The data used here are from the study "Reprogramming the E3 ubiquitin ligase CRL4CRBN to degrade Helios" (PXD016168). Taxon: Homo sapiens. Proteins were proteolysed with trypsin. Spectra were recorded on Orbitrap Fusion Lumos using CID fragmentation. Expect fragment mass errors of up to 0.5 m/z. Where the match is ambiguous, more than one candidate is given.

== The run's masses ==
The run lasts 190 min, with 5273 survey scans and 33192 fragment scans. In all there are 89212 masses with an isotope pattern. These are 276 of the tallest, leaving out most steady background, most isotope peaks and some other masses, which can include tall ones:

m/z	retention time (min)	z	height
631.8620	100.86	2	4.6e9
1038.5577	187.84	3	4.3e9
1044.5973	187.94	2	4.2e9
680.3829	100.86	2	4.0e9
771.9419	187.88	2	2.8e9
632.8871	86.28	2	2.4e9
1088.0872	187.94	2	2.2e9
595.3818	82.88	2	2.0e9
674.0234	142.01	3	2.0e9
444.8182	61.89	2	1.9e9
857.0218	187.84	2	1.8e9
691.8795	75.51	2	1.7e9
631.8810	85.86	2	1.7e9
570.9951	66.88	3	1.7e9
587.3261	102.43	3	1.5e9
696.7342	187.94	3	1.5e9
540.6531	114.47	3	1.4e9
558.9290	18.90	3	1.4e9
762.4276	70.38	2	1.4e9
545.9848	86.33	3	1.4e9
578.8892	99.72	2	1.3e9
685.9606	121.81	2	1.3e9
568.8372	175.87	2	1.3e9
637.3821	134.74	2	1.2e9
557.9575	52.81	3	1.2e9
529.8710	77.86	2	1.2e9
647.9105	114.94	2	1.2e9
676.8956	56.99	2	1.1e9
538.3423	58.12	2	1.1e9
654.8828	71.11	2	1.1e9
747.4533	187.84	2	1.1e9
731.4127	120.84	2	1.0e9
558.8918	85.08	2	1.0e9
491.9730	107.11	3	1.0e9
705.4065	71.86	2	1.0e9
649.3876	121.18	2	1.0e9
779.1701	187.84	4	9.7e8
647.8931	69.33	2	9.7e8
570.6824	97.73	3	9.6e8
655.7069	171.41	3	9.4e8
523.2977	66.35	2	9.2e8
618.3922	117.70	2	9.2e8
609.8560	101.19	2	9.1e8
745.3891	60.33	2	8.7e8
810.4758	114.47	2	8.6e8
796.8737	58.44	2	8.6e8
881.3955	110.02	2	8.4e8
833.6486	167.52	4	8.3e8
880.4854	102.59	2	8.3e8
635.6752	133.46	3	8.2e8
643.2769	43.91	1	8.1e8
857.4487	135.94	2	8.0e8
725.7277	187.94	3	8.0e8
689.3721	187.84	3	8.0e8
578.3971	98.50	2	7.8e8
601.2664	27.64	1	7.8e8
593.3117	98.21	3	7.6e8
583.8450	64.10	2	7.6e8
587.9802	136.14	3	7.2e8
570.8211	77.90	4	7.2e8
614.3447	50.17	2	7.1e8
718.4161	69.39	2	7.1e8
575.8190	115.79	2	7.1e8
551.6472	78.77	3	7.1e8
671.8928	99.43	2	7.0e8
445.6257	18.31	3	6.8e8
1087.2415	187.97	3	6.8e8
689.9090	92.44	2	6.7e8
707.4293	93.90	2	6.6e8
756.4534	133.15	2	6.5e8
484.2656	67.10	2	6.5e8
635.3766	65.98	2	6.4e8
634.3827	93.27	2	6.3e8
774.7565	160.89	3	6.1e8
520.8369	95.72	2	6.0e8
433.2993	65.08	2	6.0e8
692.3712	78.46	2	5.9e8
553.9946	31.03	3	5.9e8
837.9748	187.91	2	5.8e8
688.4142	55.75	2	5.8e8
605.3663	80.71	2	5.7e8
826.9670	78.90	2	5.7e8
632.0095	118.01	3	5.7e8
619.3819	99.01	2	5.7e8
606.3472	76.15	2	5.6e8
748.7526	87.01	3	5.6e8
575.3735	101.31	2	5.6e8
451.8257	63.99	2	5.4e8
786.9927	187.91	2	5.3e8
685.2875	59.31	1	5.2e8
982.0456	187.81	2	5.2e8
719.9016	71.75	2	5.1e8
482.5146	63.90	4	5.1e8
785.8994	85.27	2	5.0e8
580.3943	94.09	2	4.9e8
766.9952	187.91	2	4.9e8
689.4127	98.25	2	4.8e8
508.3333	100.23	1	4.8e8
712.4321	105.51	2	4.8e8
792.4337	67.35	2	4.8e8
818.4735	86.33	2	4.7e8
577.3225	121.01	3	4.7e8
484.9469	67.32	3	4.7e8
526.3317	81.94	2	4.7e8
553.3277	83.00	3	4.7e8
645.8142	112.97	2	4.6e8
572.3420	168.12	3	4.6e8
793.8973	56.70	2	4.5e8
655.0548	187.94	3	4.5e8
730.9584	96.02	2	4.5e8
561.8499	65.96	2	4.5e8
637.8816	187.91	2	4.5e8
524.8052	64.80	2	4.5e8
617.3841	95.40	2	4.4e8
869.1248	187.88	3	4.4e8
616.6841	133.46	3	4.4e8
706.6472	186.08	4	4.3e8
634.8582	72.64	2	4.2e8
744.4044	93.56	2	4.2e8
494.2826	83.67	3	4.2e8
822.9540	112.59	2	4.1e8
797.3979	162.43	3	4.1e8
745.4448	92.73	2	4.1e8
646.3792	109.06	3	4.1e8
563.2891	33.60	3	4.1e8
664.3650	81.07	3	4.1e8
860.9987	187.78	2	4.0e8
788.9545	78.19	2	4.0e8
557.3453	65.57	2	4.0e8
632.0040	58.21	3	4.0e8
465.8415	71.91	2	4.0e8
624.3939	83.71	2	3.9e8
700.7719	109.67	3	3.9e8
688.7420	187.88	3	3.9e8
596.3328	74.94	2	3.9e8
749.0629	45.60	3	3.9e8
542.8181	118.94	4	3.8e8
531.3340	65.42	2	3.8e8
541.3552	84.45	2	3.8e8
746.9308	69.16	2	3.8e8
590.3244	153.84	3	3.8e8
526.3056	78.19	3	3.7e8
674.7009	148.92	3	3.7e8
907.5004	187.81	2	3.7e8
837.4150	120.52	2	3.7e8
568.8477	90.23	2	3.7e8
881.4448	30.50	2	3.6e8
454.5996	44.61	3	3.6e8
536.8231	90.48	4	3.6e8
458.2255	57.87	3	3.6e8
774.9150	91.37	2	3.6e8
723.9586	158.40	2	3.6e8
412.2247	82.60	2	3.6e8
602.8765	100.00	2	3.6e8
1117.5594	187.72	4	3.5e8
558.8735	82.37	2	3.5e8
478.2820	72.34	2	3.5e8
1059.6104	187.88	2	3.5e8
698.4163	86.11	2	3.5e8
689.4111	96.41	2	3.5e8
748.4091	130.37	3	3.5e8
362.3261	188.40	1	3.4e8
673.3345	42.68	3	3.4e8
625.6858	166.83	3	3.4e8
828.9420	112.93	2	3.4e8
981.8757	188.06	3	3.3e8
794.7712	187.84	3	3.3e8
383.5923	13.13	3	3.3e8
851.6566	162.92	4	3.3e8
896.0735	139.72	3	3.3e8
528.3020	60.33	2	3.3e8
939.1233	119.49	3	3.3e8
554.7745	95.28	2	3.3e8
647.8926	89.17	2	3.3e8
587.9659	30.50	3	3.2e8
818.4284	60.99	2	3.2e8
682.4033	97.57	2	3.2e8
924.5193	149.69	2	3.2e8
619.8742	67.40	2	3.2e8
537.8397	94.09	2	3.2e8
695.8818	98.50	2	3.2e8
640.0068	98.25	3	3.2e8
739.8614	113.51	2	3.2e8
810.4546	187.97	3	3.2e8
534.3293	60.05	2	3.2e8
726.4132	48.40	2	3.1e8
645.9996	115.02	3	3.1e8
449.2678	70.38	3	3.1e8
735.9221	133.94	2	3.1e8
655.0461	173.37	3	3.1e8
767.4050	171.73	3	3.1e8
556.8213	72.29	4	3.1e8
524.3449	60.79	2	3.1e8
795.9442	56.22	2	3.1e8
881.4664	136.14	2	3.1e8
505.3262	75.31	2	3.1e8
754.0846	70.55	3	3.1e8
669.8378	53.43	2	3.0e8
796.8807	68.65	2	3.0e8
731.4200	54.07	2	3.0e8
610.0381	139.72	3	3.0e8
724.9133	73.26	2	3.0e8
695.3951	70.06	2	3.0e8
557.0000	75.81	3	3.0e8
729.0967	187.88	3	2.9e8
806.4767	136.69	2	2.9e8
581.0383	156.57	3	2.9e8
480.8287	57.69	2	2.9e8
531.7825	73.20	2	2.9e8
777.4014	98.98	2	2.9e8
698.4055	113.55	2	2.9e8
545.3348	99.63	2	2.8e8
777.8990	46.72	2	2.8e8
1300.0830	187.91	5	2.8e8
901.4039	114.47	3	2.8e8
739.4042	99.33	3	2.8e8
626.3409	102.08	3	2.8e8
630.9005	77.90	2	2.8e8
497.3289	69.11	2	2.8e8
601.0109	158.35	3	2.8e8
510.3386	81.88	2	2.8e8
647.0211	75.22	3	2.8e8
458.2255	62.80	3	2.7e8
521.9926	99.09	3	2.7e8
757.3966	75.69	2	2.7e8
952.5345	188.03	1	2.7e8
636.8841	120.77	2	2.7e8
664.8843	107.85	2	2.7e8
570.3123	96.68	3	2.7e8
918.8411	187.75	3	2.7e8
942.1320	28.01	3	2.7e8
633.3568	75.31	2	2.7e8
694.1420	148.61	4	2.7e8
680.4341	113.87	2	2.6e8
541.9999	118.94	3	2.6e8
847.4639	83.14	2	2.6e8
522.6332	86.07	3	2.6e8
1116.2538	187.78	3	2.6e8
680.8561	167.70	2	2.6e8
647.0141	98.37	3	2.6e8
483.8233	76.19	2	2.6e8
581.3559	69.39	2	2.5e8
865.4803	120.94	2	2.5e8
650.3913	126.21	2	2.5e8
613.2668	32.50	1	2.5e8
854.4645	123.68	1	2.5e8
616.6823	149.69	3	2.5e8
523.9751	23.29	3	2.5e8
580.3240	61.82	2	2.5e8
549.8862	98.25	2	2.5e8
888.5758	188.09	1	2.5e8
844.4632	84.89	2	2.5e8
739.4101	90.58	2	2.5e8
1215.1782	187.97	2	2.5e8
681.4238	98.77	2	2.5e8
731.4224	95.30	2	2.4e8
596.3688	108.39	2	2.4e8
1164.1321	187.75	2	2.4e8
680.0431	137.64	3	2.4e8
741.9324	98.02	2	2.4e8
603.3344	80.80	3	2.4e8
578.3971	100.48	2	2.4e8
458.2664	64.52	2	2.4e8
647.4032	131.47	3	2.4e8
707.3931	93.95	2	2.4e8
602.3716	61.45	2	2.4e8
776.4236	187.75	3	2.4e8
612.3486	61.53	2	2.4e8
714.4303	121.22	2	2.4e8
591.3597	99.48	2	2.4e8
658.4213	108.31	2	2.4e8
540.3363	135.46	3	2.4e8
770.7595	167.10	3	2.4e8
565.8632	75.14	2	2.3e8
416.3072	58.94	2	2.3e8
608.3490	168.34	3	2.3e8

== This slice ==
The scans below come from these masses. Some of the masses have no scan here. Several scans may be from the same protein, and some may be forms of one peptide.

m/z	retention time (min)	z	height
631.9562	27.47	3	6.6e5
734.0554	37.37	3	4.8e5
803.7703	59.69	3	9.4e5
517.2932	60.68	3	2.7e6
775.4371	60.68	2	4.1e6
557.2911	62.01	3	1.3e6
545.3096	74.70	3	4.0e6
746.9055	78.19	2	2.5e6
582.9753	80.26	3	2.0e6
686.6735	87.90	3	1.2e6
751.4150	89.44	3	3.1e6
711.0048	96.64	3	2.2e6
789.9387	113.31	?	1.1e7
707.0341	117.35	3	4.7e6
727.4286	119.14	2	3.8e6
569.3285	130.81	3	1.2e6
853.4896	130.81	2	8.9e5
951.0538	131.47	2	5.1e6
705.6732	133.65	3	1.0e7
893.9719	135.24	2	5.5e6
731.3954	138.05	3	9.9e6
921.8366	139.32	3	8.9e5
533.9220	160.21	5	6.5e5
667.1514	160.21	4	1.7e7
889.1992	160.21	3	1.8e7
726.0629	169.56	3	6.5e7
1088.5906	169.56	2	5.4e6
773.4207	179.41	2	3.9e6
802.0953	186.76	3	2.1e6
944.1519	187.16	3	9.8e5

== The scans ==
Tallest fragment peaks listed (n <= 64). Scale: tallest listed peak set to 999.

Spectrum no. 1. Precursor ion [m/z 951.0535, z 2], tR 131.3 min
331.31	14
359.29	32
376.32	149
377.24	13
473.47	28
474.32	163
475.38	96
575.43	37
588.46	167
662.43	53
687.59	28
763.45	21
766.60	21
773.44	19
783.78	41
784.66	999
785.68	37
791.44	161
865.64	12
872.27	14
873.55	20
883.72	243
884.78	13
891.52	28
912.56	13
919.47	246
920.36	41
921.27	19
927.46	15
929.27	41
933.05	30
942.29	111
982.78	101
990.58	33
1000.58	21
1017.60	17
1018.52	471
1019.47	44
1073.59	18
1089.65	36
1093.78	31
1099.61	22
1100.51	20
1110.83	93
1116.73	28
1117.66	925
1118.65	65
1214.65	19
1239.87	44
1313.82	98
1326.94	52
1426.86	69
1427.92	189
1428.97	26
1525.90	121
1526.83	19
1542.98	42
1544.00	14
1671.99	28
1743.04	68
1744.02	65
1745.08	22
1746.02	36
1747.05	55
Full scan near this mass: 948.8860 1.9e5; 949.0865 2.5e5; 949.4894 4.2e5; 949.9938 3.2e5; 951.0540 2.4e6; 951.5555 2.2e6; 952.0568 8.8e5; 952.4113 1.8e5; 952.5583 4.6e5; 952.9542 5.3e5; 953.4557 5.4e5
Sequence: (tmt)-EDTSEQVVPVLVK(tmt) (0.99)
Protein: Multidrug resistance-associated protein 1 (ABCC1, P33527)
Identified fragments:
a1 331.31
y1 376.32
y1 isotope 377.24
b2 474.32
y2 475.38
b3 575.43
y3 588.46
b4 662.43
y4 687.59
a5 763.45
y5-H2O 766.60
b5-H2O 773.44
y5 784.66
y5 isotope 785.68
b5 791.44
y6 883.72
y6 isotope 884.78
a6 891.52
b6 919.47
b6 isotope 920.36
precursor-H2O++ 942.29
y7 982.78
a7 990.58
b7-H2O 1000.58
b7 1018.52
b7 isotope 1019.47
a8 1089.65
y8-NH3 1093.78
b8-H2O 1099.61
y8 1110.83
b8 1117.66
b8 isotope 1118.65
b9 1214.65
y9 1239.87
b10 1313.82
y10 1326.94
b11 1426.86
y11 1427.92
y11 isotope 1428.97
b12 1525.90
b12 isotope 1526.83
y12 1542.98
y12 isotope 1544.00

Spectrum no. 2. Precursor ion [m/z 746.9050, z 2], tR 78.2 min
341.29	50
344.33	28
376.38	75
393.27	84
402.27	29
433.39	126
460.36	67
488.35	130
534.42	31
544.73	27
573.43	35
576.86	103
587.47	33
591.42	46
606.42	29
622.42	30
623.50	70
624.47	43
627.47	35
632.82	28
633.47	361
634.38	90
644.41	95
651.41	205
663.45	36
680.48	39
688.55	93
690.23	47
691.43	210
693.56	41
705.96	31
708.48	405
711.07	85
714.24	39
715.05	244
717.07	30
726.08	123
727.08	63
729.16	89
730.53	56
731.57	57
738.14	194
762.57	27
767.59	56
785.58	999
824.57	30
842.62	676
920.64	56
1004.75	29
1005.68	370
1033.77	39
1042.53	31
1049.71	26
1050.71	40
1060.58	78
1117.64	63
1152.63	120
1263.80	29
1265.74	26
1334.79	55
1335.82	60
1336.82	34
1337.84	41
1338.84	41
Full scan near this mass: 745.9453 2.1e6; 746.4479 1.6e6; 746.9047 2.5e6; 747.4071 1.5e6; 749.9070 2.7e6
Sequence: NILM(ox)YGPPGTGK(tmt) (0.99)
Protein: ATPase family AAA domain-containing protein 3A (ATAD3A, Q9NVI7)
Identified fragments:
b3 341.29
y1 376.38
y6++ 393.27
y2 433.39
a4 460.36
b4 488.35
y3 534.42
y4-H2O 573.43
y9++ 576.86
y4 591.42
a5 623.50
y10++ or b5-H2O 633.47
b5 651.41
a6 680.48
y5 688.55
b6-NH3 691.43
b6 708.48
precursor-H2O++ 738.14
y6-H2O 767.59
y6 785.58
y7-H2O 824.57
y7 842.62
y8 1005.68
b10-H2O 1042.53
b10 1060.58
b11 1117.64
y9 1152.63
y10 1265.74

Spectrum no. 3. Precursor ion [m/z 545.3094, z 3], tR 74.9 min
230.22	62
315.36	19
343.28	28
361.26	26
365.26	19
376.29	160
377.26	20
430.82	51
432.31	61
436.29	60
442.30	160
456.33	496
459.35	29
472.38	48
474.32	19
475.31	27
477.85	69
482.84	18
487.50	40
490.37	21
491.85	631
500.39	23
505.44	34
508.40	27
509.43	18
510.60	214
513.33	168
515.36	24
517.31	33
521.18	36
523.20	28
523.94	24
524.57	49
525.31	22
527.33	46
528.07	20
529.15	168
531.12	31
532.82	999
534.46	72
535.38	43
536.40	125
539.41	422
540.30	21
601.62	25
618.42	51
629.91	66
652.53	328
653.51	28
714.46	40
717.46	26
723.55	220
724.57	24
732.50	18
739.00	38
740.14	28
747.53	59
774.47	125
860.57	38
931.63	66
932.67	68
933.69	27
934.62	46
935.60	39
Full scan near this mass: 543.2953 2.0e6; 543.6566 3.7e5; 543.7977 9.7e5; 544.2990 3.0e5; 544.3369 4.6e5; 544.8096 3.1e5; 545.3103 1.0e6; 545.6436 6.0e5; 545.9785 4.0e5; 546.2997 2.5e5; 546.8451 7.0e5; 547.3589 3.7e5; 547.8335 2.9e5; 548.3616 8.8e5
Sequence: (tmt)-MADIGGHAIYK(tmt) (0.99)
Protein: Polyphosphoinositide phosphatase (FIG4, Q92562)
Identified fragments:
b1 361.26
y1 376.29
y1 isotope 377.26
y5++ 430.82
b2 432.31
b7++ 456.33
y6++ 459.35
b8++ 491.85
y2 539.41
y2 isotope 540.30
b10++ 629.91
y3 652.53
y3 isotope 653.51
b5 717.46
y4 723.55
y4 isotope 724.57
b6 774.47
y5 860.57

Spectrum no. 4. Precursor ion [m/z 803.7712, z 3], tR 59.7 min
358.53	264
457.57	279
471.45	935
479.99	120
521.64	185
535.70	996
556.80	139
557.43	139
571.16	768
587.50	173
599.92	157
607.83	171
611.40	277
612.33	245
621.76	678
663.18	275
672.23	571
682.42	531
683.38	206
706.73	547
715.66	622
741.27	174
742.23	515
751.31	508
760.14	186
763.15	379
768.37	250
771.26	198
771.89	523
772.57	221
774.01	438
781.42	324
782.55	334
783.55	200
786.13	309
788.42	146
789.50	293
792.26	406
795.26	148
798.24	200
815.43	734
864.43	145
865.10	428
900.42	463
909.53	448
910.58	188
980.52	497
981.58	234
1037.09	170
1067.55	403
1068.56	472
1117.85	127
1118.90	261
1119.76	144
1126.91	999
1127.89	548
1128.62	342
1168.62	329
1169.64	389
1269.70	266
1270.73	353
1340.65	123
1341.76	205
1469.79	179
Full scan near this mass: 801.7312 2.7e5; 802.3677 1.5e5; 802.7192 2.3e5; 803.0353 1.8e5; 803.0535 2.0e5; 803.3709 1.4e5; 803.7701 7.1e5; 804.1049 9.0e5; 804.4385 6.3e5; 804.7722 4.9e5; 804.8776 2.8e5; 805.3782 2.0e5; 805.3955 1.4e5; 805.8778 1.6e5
Sequence: (tmt)-K(tmt)QPEQATTSAQVAC(cam)LYR (0.99)
Protein: DNA ligase 1 (LIG1, P18858)
Identified fragments:
b2++ 358.53
b4++ 471.45
b6++ 571.16
b1 587.50
y4 611.40
b8-H2O++ 663.18
b8++ 672.23
y5 682.42
y5 isotope 683.38
b9++ 715.66
b10++ 751.31
y6 781.42
b11++ 815.43
b12++ 864.43
b13++ 900.42
y7 909.53
y7 isotope 910.58
y8 980.52
y8 isotope 981.58
y9 1067.55
y10 1168.62
y11 1269.70
y12 1340.65

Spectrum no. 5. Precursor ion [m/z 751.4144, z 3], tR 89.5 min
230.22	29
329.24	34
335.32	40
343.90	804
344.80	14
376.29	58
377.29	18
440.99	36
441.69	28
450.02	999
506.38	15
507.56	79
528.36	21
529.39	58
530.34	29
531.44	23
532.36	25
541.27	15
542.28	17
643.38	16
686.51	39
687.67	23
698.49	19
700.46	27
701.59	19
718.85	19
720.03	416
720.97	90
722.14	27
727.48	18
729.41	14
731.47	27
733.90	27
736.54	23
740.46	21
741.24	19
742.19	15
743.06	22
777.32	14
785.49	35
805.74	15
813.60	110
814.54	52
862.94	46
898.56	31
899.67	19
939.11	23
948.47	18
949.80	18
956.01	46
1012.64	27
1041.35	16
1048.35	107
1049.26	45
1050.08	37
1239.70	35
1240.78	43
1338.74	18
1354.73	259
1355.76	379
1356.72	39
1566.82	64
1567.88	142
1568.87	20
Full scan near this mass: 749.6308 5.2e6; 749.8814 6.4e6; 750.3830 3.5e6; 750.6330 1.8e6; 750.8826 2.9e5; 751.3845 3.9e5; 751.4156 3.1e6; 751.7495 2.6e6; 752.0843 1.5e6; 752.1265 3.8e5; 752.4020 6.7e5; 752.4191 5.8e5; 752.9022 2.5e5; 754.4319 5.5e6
Sequence: (tmt)-LGENGLPISEDPDGPRK(tmt) (0.99)
Protein: POZ-, AT hook-, and zinc finger-containing protein 1 (PATZ1, Q9HBE1)
Identified fragments:
y4++ 343.90
y1 376.29
y1 isotope 377.29
y6++ 450.02
y7++ 507.56
b3 529.39
y2 532.36
b4 643.38
y4 686.51
y4 isotope 687.67
b5 700.46
y11++ 720.03
a6 785.49
b6 813.60
b6 isotope 814.54
y6 898.56
y6 isotope 899.67
b16++ 939.11
b10 1239.70
b11 1354.73
b13 1566.82

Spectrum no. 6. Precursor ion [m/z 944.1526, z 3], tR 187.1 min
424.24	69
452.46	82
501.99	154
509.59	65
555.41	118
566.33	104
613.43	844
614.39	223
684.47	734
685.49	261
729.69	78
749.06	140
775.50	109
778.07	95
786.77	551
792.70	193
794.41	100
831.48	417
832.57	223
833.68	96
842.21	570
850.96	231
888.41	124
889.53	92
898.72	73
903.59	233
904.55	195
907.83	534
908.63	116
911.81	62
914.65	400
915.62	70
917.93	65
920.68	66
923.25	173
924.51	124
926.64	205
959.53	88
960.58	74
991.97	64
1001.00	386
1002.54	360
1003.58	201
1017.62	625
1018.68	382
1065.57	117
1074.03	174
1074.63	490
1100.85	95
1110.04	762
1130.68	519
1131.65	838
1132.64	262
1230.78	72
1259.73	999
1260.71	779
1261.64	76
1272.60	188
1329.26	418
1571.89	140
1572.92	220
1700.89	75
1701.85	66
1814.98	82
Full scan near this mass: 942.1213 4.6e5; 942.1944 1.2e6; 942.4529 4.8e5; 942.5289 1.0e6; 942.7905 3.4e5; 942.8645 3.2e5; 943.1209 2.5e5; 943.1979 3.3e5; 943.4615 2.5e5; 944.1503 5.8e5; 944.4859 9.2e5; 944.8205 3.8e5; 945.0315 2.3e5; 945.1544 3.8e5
Sequence: (tmt)-WSGSQQVEQPTGSVLWM(ox)APEVIR (0.90)
Protein: RAF proto-oncogene serine/threonine-protein kinase (RAF1, P04049)
Identified fragments:
b6++ 452.46
b7++ 501.99
y8++ 509.59
y5 613.43
y5 isotope 614.39
y6 684.47
y6 isotope 685.49
b12-H2O++ 749.06
b5 775.50
y14++ 786.77
b13-H2O++ 792.70
y7 831.48
y7 isotope 832.57
b15-H2O++ 898.72
b6 903.59
b15++ 907.83
b16++ 1001.00
b7 1002.54
b7 isotope 1003.58
y8 1017.62
y8 isotope 1018.68
b17++ 1074.03
b18-H2O++ 1100.85
b18++ 1110.04
y9 1130.68
b8 1131.65
b8 isotope 1132.64
b9 1259.73
b9 isotope 1260.71
b21++ 1272.60
y14 1571.89
b14 1700.89
b14 isotope 1701.85

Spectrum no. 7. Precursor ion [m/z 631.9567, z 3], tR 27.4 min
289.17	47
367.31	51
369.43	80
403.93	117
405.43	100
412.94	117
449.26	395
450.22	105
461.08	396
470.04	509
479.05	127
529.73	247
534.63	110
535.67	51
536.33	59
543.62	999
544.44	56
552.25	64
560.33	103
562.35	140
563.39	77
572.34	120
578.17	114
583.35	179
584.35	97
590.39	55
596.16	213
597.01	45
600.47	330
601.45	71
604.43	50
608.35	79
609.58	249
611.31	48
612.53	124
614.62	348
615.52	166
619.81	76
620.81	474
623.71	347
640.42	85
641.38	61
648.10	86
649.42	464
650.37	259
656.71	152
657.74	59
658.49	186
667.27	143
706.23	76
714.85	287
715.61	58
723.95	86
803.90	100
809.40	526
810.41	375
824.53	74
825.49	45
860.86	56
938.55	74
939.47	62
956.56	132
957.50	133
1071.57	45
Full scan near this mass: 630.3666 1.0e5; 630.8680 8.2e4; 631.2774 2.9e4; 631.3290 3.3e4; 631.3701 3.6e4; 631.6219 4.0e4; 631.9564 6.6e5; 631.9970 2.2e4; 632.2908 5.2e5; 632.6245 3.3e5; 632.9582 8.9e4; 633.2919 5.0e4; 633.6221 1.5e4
Sequence: (tmt)-HSEGPSNFC(cam)SIC(cam)NR (0.99)
Protein: POZ-, AT hook-, and zinc finger-containing protein 1 (PATZ1, Q9HBE1)
Identified fragments:
y2 289.17
b1 367.31
b5++ 369.43
y6++ 405.43
b6++ 412.94
y3 449.26
y3 isotope 450.22
b7++ 470.04
y7++ 479.05
b8++ 543.62
y4 562.35
b3 583.35
b9++ 623.71
b4 640.42
y5 649.42
y5 isotope 650.37
y11++ 656.71
b10++ 667.27
y6 809.40
b6 824.53
b6 isotope 825.49
b7 938.55
y7 956.56

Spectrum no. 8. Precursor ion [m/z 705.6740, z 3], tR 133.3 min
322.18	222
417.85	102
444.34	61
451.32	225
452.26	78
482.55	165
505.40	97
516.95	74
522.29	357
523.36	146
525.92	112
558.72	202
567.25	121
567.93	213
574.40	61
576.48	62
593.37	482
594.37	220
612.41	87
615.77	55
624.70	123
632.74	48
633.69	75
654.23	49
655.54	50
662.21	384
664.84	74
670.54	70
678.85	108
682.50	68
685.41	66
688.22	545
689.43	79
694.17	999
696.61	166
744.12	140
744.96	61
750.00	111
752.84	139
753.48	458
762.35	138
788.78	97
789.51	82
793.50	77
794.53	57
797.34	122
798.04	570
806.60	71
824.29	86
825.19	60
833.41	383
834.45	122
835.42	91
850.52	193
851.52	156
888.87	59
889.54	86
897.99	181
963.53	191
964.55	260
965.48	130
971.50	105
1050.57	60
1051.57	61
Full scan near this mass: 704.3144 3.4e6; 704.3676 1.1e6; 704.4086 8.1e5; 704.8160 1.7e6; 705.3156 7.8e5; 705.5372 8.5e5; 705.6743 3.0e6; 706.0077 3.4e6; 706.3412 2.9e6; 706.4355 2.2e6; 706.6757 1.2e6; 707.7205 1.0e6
Sequence: (tmt)-VMNMEESTNGSLAAEFR (0.99)
Protein: Signal transducer and activator of transcription 1-alpha/beta (STAT1, P42224)
Identified fragments:
y2 322.18
y3 451.32
y3 isotope 452.26
y4 522.29
y4 isotope 523.36
b3 574.40
y5 593.37
y5 isotope 594.37
b10++ 662.21
y7 793.50
b13++ 797.34
y8 850.52
b6 963.53
y9 964.55
y9 isotope 965.48
b7 1050.57

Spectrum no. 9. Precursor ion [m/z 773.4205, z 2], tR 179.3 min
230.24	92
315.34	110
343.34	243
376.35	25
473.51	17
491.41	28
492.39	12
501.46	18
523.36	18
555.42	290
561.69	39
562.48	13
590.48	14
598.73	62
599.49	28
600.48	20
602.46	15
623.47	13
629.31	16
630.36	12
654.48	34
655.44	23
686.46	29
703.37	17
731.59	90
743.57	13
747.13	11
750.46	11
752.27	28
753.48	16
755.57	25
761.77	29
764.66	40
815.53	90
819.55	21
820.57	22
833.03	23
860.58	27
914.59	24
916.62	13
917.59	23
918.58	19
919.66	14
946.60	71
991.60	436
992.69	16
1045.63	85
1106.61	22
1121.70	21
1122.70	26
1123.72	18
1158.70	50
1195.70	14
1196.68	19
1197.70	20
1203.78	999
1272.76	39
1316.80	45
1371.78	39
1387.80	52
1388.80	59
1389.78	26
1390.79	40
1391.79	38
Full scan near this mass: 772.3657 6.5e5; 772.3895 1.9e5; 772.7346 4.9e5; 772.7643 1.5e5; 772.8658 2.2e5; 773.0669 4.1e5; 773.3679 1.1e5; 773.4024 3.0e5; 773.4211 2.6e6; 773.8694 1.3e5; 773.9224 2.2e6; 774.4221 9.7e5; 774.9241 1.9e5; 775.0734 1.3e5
Sequence: (tmt)-LPDMEMVINVR (0.99)
Protein: Protein O-glucosyltransferase 1 (POGLUT1, Q8NBL1)
Identified fragments:
a1 315.34
b1 343.34
b3 555.42
b4 686.46
y6 731.59
precursor-H2O++ 764.66
b5 815.53
y7 860.58
b6 946.60
y8 991.60
y8 isotope 992.69
b7 1045.63
y9 1106.61
b8 1158.70
y10 1203.78
b9 1272.76
b10 1371.78

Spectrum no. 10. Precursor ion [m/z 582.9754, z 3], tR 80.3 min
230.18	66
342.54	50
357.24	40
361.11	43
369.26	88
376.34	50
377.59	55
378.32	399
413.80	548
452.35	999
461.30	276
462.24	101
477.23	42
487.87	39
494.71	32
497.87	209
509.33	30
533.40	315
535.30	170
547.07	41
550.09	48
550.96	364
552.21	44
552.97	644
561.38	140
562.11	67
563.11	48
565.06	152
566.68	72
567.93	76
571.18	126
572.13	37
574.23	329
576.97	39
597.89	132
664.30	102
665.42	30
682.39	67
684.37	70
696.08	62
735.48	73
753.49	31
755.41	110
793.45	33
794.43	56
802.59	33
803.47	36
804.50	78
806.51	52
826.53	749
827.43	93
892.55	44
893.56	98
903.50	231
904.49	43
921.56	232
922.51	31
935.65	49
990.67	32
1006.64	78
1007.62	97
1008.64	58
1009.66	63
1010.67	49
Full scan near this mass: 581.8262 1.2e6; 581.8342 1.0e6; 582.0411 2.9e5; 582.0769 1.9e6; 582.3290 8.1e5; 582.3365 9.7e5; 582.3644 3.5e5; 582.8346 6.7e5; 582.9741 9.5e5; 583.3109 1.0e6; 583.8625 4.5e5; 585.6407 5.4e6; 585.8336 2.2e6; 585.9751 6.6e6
Sequence: (tmt)-EPVEAAPAAEPVPAS(-h2o)T (0.20); (tmt)-EPVEAAPAAEPVPAST(-h2o) (0.15)
Protein: ATP-dependent Clp protease proteolytic subunit, mitochondrial (CLPP, Q16740), if the peptide is right
Identified fragments (best match):
y4 357.24
b5++ 378.32
b6++ 413.80
b8++ 497.87
b9++ 533.40
y6-H2O 535.30
b10++ 597.89
y7-H2O 664.30
y7-H2O isotope 665.42
y7 682.39
b4 684.37
b12++ 696.08
y8 753.49
b5 755.41
b6 826.53
b6 isotope 827.43
y10-H2O 903.50
y10-H2O isotope 904.49
y10 921.56
y10 isotope 922.51

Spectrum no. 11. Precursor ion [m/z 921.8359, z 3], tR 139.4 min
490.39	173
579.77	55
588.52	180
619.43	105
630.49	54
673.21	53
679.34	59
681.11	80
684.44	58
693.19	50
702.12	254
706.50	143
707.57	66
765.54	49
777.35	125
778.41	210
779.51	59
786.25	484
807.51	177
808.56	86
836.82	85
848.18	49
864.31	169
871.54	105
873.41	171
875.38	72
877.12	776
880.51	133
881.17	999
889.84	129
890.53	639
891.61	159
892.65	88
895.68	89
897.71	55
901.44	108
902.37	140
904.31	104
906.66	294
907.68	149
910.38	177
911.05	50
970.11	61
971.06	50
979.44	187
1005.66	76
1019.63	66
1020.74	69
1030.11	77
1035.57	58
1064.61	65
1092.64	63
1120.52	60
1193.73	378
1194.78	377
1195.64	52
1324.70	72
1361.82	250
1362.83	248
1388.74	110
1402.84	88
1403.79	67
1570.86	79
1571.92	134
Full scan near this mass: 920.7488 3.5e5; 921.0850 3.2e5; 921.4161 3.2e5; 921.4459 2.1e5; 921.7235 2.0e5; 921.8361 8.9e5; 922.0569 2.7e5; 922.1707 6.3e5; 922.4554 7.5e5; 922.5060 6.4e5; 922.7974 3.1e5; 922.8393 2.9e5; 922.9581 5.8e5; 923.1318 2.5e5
Sequence: (tmt)-SFGTGVINSTPAPANTIVTSENK(tmt) (0.99)
Protein: Nuclear pore complex protein Nup153 (NUP153, P49790)
Identified fragments:
y2 490.39
y3 619.43
b5 679.34
y11++ 702.12
y4 706.50
y4 isotope 707.57
b14++ 765.54
b6 778.41
b6 isotope 779.51
y13++ 786.25
y5 807.51
y5 isotope 808.56
y14++ 836.82
b16-H2O++ 864.31
y6 906.66
y6 isotope 907.68
b18-H2O++ 970.11
b18++ 979.44
b8 1005.66
y7 1019.63
b19-H2O++ 1020.74
b9 1092.64
b10 1193.73
b12 1361.82
b12 isotope 1362.83
y11 1402.84
y11 isotope 1403.79
y13 1570.86

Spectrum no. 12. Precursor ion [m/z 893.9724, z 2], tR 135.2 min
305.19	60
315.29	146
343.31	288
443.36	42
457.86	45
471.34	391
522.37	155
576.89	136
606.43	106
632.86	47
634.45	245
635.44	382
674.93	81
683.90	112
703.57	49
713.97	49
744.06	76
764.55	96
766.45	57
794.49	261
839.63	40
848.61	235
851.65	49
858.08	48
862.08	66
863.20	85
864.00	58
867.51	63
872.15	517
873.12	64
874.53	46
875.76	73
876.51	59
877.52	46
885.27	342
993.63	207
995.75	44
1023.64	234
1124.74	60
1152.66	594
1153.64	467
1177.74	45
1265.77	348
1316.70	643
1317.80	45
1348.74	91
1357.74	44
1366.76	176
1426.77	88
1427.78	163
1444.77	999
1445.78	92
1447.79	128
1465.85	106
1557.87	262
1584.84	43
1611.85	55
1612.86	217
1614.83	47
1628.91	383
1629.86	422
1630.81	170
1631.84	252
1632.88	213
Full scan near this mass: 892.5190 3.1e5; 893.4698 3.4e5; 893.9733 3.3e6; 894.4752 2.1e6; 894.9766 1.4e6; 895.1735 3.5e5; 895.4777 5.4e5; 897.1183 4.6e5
Sequence: (tmt)-IQYC(cam)TQEITVFR (0.99)
Protein: DNA polymerase epsilon subunit 2 (POLE2, P56282)
Identified fragments:
y2-NH3 305.19
a1 315.29
b1 343.31
a2 443.36
b2 471.34
y4 522.37
a3 606.43
b3 634.45
y5 635.44
y11-H2O++ 713.97
y6 764.55
a4 766.45
b4 794.49
a5 867.51
y7-H2O 874.53
precursor-H2O++ 885.27
y8 993.63
b6 1023.64
b7 1152.66
y9 1153.64
b8 1265.77
y10 1316.70
y10 isotope 1317.80
b9-H2O 1348.74
b9 1366.76
y11-H2O 1426.77
y11-NH3 1427.78
y11 1444.77
y11 isotope 1445.78
b10-H2O 1447.79
b10 1465.85
a11 1584.84
b11 1612.86

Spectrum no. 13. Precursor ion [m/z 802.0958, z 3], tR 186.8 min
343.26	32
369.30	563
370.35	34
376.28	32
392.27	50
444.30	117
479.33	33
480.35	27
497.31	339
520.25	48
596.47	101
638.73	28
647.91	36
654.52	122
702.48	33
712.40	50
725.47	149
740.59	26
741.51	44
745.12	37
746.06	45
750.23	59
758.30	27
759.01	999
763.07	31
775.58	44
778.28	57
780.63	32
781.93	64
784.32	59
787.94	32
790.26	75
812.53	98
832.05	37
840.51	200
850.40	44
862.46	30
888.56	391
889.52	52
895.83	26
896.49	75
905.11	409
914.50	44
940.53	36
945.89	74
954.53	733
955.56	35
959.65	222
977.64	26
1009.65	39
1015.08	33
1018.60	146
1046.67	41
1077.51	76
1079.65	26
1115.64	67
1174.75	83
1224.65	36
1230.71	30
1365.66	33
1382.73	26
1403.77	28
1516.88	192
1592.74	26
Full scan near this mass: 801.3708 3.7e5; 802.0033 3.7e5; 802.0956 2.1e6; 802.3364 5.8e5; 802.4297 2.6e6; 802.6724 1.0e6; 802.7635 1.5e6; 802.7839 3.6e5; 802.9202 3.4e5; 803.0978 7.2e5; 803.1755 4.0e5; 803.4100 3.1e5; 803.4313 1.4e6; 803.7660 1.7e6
Sequence: (tmt)-LTPISAFSQDNIYEVQPPR (0.99)
Protein: Polyphosphoinositide phosphatase (FIG4, Q92562)
Identified fragments:
b1 343.26
y3 369.30
y3 isotope 370.35
b2 444.30
y4-H2O 479.33
y4 497.31
y5 596.47
b4 654.52
b11++ 702.48
y6 725.47
b5 741.51
b12++ 759.01
b6 812.53
b13++ 840.51
y7 888.56
y7 isotope 889.52
b14++ 905.11
b15++ 954.53
b7 959.65
b16-H2O++ 1009.65
b16++ 1018.60
b8 1046.67
b9 1174.75
y10 1230.71
b11 1403.77
b12 1516.88
y13 1592.74

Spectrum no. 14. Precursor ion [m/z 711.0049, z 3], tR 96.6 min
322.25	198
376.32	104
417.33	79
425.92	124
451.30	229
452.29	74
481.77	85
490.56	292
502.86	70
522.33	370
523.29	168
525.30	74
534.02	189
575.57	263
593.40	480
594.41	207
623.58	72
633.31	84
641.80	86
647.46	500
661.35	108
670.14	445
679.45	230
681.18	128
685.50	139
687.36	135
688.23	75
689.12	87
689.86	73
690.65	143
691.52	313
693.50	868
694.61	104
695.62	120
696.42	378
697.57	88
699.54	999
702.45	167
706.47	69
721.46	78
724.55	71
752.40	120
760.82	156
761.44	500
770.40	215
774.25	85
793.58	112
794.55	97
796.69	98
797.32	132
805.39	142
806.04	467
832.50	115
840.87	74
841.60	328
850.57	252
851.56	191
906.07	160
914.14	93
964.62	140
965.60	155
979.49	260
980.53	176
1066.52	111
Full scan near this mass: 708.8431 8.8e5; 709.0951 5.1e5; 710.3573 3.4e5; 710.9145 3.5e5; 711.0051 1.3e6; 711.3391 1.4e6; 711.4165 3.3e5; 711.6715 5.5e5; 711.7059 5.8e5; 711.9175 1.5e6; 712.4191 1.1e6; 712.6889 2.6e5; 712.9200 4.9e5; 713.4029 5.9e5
Compared with scan 8, the neutral mass is about 15.99 Da heavier. Recurring here: scan 8's y2, y3, y4, y5, y7 and y9. Moved by the same mass, divided by the ion's charge: that scan's b6 to 979.49, b7 to 1066.52, b10++ to 670.14, b13++ to 805.39.
Sequence: (tmt)-VMNM(ox)EESTNGSLAAEFR (0.55); (tmt)-VM(ox)NMEESTNGSLAAEFR (0.45)
Protein: Signal transducer and activator of transcription 1-alpha/beta (STAT1, P42224)
Identified fragments (best match):
y2 322.25
y8++ or b5++ 425.92
y3 451.30
y3 isotope 452.29
y4 522.33
y4 isotope 523.29
y5 593.40
y5 isotope 594.41
b10++ 670.14
y6 706.47
b4 721.46
y7 793.58
b13++ 805.39
b5-H2O or y8-H2O 832.50
b14++ 840.87
y8 or b5 850.57
y9 964.62
b6 979.49
b6 isotope 980.53
b7 1066.52

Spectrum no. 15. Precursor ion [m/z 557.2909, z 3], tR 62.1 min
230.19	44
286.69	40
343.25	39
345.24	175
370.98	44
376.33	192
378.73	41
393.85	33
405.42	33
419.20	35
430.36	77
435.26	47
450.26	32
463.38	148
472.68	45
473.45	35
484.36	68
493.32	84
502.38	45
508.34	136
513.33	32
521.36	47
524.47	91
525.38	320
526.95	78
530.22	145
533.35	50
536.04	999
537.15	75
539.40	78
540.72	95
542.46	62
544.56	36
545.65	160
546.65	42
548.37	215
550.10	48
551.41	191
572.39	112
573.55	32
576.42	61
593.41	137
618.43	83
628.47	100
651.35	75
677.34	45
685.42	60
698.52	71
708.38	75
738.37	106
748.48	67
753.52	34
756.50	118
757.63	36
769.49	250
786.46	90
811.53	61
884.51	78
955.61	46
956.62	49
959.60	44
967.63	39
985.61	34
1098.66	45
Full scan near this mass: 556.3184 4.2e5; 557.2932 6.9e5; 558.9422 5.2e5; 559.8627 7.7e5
Sequence: (tmt)-EAYYQTLHLM(ox)R (0.99)
Protein: Serine/threonine-protein kinase RIO3 (RIOK3, O14730)
Identified fragments:
y4++ 286.69
y5++ 343.25
y6++ 393.85
b2 430.36
y3 435.26
b6-H2O++ 484.36
b6++ 493.32
y8++ 539.40
precursor-H2O+++ 551.41
y4 572.39
y4 isotope 573.55
b3 593.41
b8++ 618.43
y5 685.42
b4-H2O 738.37
b10++ 748.48
b4 756.50
b4 isotope 757.63
y6-NH3 769.49
y6 786.46
b5 884.51
b6 985.61
b7 1098.66

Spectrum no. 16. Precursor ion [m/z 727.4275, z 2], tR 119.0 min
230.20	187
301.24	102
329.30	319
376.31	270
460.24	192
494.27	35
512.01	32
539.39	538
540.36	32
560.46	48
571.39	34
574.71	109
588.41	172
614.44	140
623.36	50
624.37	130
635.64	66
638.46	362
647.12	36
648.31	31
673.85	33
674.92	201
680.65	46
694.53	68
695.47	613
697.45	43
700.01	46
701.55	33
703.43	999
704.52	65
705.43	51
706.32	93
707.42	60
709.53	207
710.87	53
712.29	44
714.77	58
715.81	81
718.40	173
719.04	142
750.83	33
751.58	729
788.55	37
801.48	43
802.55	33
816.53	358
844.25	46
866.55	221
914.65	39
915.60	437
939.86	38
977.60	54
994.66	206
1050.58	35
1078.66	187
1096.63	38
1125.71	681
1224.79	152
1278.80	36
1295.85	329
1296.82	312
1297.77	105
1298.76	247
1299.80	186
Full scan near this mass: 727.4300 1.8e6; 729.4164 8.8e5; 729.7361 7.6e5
Sequence: (tmt)-VMQDIVYK(tmt) (0.99)
Protein: Polycomb group RING finger protein 1 (PCGF1, Q9BSM1)
Identified fragments:
a1 301.24
b1 329.30
y1 376.31
b2 460.24
y2 539.39
y2 isotope 540.36
a3 560.46
b3-NH3 571.39
b3 588.41
y3 638.46
b4 703.43
b4 isotope 704.52
precursor-H2O++ 718.40
y4 751.58
a5 788.55
b5 816.53
y5 866.55
b6 915.60
y6-NH3 977.60
y6 994.66
a7 1050.58
b7 1078.66
y7 1125.71

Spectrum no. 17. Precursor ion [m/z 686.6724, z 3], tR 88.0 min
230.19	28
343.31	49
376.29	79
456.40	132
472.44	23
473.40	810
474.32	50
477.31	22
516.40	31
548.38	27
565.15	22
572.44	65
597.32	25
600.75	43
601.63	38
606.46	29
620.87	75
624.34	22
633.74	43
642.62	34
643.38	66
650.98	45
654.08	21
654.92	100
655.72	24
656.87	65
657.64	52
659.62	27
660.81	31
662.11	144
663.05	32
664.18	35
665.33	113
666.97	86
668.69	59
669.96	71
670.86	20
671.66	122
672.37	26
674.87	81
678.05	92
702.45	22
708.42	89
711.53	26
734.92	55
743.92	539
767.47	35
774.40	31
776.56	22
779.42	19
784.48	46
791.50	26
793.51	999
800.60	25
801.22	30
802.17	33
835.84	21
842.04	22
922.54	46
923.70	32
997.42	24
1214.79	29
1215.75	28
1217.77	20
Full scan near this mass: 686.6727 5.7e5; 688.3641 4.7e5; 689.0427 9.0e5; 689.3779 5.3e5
Sequence: (tmt)-QSAN(deam)GSFSC(cam)DMAVPK(tmt) (0.90)
Protein: POZ-, AT hook-, and zinc finger-containing protein 1 (PATZ1, Q9HBE1)
Identified fragments:
y1 376.29
y2-NH3 456.40
y2 473.40
y2 isotope 474.32
y3 572.44
y4 643.38
b11++ 708.42
b12++ 743.92
b13++ 793.51
b7 922.54
b7 isotope 923.70

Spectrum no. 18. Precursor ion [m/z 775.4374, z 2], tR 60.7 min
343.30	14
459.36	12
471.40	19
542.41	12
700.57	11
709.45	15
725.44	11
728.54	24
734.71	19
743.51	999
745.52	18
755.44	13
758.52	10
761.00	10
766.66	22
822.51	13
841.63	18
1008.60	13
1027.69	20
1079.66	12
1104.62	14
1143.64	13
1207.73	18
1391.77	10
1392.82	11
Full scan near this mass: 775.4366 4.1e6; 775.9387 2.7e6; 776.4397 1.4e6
Sequence: (tmt)-IQAGEIGEM(ox)K(tmt) (0.90)
Protein: Y-box-binding protein 3 (YBX3, P16989)
Identified fragments:
b1 343.30
b2 471.40
b3 542.41
y4 709.45
b5 728.54
precursor-H2O++ 766.66
b8 1027.69

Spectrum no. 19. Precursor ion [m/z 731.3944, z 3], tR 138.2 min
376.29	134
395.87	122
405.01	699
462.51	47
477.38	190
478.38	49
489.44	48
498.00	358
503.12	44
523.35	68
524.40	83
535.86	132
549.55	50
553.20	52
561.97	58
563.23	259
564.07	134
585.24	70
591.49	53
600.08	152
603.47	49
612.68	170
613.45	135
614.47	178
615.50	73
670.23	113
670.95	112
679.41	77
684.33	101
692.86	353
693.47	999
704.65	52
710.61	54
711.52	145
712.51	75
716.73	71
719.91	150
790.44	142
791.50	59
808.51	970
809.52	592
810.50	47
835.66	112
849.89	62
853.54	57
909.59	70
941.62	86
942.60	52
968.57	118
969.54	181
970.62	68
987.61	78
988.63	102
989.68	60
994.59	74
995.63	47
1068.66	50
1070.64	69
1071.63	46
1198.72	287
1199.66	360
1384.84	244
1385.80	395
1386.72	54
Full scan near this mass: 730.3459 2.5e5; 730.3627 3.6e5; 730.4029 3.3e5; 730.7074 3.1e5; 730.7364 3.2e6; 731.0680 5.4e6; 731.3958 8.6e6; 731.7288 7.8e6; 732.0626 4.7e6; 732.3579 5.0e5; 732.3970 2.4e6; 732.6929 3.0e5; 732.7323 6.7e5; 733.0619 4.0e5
Sequence: (tmt)-LLGTPTEEQWPSM(ox)TK(tmt) (0.99)
Protein: Cyclin-dependent kinase 5 (CDK5, Q00535)
Identified fragments:
y1 376.29
y5++ 405.01
b7-H2O++ 462.51
y2 477.38
y2 isotope 478.38
y6++ 498.00
b8++ 535.86
y7++ 561.97
b9++ 600.08
b4 614.47
b4 isotope 615.50
b10++ 692.86
b5 or y4 711.52
y5 808.51
y5 isotope 809.52
b7 941.62
b7 isotope 942.60
y6 994.59
y6 isotope 995.63
b8 1070.64
b8 isotope 1071.63
b9 1198.72
b10 1384.84

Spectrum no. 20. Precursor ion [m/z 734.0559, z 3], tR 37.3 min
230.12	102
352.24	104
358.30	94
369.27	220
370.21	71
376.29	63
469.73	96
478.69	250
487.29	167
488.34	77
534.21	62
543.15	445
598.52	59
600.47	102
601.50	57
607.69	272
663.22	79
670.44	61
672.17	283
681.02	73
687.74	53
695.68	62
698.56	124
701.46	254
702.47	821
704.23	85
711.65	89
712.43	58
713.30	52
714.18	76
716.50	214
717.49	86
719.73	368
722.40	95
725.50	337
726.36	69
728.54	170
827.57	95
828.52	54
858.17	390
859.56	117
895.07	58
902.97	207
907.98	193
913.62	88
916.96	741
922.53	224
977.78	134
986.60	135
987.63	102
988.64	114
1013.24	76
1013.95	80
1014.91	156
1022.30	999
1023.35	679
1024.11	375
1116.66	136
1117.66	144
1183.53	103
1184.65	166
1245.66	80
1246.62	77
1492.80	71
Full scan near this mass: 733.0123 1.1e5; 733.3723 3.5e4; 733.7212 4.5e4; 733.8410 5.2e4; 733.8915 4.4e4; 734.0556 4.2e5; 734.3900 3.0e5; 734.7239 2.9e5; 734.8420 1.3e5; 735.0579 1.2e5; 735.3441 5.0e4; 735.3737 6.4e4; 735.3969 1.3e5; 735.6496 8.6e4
Sequence: (tmt)-QELQ(deam)EEEEQTK(tmt)PPR (0.50); (tmt)-QELQEEEEQ(deam)TK(tmt)PPR (0.30); (tmt)-Q(deam)ELQEEEEQTK(tmt)PPR (0.05)
Protein: DNA ligase 1 (LIG1, P18858)
Identified fragments (best match):
y3-NH3 352.24
b1 358.30
y3 369.27
y3 isotope 370.21
b2 487.29
y7++ 543.15
y8-H2O++ 598.52
b3 600.47
y8++ 607.69
y9++ 672.17
b9++ 687.74
a4 701.46
y5 827.57
y5 isotope 828.52
b11++ 916.96
b13++ 1013.95
b7 1116.66
b8 1245.66
b8 isotope 1246.62

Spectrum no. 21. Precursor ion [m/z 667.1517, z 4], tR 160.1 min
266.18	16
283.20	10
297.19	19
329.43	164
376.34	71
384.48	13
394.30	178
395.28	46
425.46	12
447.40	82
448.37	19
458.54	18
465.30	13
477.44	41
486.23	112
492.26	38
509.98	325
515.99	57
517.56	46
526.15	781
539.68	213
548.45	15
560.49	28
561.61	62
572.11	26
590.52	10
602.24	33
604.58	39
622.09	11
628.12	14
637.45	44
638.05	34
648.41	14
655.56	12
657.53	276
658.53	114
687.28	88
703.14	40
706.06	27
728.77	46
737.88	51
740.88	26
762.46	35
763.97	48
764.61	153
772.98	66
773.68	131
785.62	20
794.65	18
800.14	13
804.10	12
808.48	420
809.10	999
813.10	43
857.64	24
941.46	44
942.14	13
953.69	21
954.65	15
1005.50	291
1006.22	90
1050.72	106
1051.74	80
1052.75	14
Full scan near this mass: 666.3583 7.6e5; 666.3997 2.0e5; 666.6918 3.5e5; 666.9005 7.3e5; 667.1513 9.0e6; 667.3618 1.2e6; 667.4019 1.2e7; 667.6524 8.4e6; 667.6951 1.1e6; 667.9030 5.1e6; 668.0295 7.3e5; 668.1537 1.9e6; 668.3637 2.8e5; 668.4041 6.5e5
Sequence: (tmt)-SLHSAGPPLLAVTAAPPAQPLAK(tmt) (0.99)
Protein: Bromodomain-containing protein 2 (BRD2, P25440)
Identified fragments:
y4++ 329.43
y1 376.34
y2 447.40
y2 isotope 448.37
y7++ 477.44
y8++ 526.15
y3 560.49
y9++ 561.61
y4 657.53
y4 isotope 658.53
b12++ 687.28
b14++ 772.98
y5 785.62
b15++ 808.48
y7 953.69
y7 isotope 954.65
b19++ 1005.50
y8 1050.72
y8 isotope 1051.74

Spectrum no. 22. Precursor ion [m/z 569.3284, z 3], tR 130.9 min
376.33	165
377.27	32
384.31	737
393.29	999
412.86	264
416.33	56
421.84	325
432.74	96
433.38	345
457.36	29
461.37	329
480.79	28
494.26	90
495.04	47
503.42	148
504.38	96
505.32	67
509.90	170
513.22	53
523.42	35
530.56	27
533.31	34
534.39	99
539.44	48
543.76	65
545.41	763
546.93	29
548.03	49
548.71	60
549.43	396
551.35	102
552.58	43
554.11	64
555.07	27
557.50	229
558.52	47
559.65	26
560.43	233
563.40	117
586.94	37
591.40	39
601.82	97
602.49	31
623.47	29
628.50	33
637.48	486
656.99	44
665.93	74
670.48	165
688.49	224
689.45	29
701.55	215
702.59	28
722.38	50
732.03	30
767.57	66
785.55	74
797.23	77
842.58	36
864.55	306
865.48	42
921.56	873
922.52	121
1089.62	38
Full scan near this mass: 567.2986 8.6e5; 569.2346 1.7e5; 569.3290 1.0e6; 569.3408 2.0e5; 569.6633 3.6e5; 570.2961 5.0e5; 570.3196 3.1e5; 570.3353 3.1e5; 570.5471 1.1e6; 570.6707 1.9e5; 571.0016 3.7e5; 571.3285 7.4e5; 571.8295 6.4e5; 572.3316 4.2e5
Relative to scan 2, the neutral mass is about 213.17 Da heavier. Shared peaks include that scan's y1, y2, y3, y4, y5, y6, y6++ and y7. Moved by the same mass: scan 2's b4 to 701.55, b5 to 864.55, b6 to 921.56.
Sequence: (tmt)-NILMYGPPGTGK(tmt) (0.99)
Protein: ATPase family AAA domain-containing protein 3A (ATAD3A, Q9NVI7)
Identified fragments:
y1 376.33
y1 isotope 377.27
y6-H2O++ 384.31
y6++ 393.29
y7-H2O++ 412.86
y2-NH3 416.33
y7++ 421.84
y2 433.38
b2 457.36
b6++ 461.37
y8++ 503.42
b7++ 509.90
y3 534.39
b8-H2O++ 549.43
precursor-H2O+++ 563.40
b9++ 586.94
y4 591.40
b10++ 637.48
b11++ 665.93
y5-H2O 670.48
y5 688.49
y5 isotope 689.45
b4 701.55
b4 isotope 702.59
y6 785.55
y7 842.58
b5 864.55
b5 isotope 865.48
b6 921.56
b6 isotope 922.52

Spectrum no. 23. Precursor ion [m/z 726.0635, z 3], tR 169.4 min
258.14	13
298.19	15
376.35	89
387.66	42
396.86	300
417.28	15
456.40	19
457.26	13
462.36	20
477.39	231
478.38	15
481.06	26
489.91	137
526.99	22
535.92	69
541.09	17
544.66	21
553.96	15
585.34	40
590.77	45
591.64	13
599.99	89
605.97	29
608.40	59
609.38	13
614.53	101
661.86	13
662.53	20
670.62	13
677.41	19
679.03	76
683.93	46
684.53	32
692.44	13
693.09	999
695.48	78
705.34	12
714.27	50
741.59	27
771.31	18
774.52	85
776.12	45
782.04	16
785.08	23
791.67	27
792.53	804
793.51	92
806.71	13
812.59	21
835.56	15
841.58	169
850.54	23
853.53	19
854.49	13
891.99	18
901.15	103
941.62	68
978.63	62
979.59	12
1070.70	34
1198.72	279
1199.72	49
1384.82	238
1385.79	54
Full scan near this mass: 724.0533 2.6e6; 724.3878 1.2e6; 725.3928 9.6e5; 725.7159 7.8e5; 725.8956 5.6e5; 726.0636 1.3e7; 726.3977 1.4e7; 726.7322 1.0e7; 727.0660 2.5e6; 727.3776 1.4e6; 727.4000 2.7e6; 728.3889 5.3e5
Against scan 19, the neutral mass is about 15.99 Da lighter. Shared peaks include scan 19's b8, b8++, b9, b9++, b10, b10++, y1 and y2. Moved by the same mass, divided by the ion's charge: scan 19's y5 to 792.53, y5++ to 396.86, y6 to 978.63, y6++ to 489.91.
Sequence: (tmt)-LLGTPTEEQWPSMTK(tmt) (0.99)
Protein: Cyclin-dependent kinase 5 (CDK5, Q00535)
Identified fragments:
y1 376.35
y5++ 396.86
b2 456.40
b7-H2O++ 462.36
y2 477.39
y2 isotope 478.38
y6++ 489.91
b8-H2O++ 526.99
b8++ 535.92
b9++ 599.99
y3 608.40
y3 isotope 609.38
b4 614.53
b10-H2O++ 683.93
b10++ 693.09
y4 695.48
b11++ 741.59
y5-H2O 774.52
b12-H2O++ 776.12
b12++ 785.08
y5 792.53
y5 isotope 793.51
b6 812.59
b13-H2O++ 841.58
b13++ 850.54
b14++ 901.15
b7 941.62
y6 978.63
y6 isotope 979.59
b8 1070.70
b9 1198.72
b9 isotope 1199.72
b10 1384.82
b10 isotope 1385.79

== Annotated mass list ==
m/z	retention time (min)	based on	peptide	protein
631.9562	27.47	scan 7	(tmt)-HSEGPSNFC(cam)SIC(cam)NR	PATZ1
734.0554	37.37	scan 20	(tmt)-QELQ(deam)EEEEQTK(tmt)PPR (site uncertain)	LIG1
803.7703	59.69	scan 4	(tmt)-K(tmt)QPEQATTSAQVAC(cam)LYR	LIG1
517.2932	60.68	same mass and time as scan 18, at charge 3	(tmt)-IQAGEIGEM(ox)K(tmt)	YBX3
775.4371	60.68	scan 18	(tmt)-IQAGEIGEM(ox)K(tmt)	YBX3
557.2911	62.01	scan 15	(tmt)-EAYYQTLHLM(ox)R	RIOK3
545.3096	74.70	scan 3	(tmt)-MADIGGHAIYK(tmt)	FIG4
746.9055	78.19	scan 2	NILM(ox)YGPPGTGK(tmt)	ATAD3A
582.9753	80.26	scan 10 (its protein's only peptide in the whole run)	(tmt)-EPVEAAPAAEPVPAS(-h2o)T (only a guess)	CLPP, if the peptide is right (rests on one peptide)
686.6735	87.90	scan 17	(tmt)-QSAN(deam)GSFSC(cam)DMAVPK(tmt)	PATZ1
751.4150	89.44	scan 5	(tmt)-LGENGLPISEDPDGPRK(tmt)	PATZ1
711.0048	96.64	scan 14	(tmt)-VMNM(ox)EESTNGSLAAEFR (site uncertain)	STAT1
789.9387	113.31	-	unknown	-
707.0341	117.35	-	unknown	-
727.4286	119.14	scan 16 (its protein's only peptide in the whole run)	(tmt)-VMQDIVYK(tmt)	PCGF1 (rests on one peptide)
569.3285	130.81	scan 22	(tmt)-NILMYGPPGTGK(tmt)	ATAD3A
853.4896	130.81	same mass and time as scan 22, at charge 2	(tmt)-NILMYGPPGTGK(tmt)	ATAD3A
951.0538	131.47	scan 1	(tmt)-EDTSEQVVPVLVK(tmt)	ABCC1
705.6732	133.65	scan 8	(tmt)-VMNMEESTNGSLAAEFR	STAT1
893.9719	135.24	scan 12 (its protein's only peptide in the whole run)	(tmt)-IQYC(cam)TQEITVFR	POLE2 (rests on one peptide)
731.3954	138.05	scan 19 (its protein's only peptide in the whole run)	(tmt)-LLGTPTEEQWPSM(ox)TK(tmt)	CDK5 (rests on one peptide)
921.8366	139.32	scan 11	(tmt)-SFGTGVINSTPAPANTIVTSENK(tmt)	NUP153
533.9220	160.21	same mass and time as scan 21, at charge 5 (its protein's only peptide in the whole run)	(tmt)-SLHSAGPPLLAVTAAPPAQPLAK(tmt)	BRD2 (rests on one peptide)
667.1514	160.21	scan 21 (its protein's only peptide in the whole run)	(tmt)-SLHSAGPPLLAVTAAPPAQPLAK(tmt)	BRD2 (rests on one peptide)
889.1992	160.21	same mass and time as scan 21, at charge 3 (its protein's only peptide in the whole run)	(tmt)-SLHSAGPPLLAVTAAPPAQPLAK(tmt)	BRD2 (rests on one peptide)
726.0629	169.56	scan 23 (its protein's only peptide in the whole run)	(tmt)-LLGTPTEEQWPSMTK(tmt)	CDK5 (rests on one peptide)
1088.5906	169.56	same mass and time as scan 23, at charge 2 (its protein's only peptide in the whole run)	(tmt)-LLGTPTEEQWPSMTK(tmt)	CDK5 (rests on one peptide)
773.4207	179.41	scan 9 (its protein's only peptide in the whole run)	(tmt)-LPDMEMVINVR	POGLUT1 (rests on one peptide)
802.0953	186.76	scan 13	(tmt)-LTPISAFSQDNIYEVQPPR	FIG4
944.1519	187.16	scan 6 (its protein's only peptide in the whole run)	(tmt)-WSGSQQVEQPTGSVLWM(ox)APEVIR	RAF1 (rests on one peptide)

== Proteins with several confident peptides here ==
- Scans 3 and 13: 2 peptides of Polyphosphoinositide phosphatase (FIG4, Q92562). These scans cover residues 116-126 and 849-867 of its 907 residues.
- Scans 4 and 20: 2 peptides of DNA ligase 1 (LIG1, P18858). These scans cover residues 209-222 and 882-898 of its 919 residues.
- Scans 5, 7 and 17: 3 peptides of POZ-, AT hook-, and zinc finger-containing protein 1 (PATZ1, Q9HBE1). These scans cover residues 331-347, 489-502 and 580-594 of its 687 residues.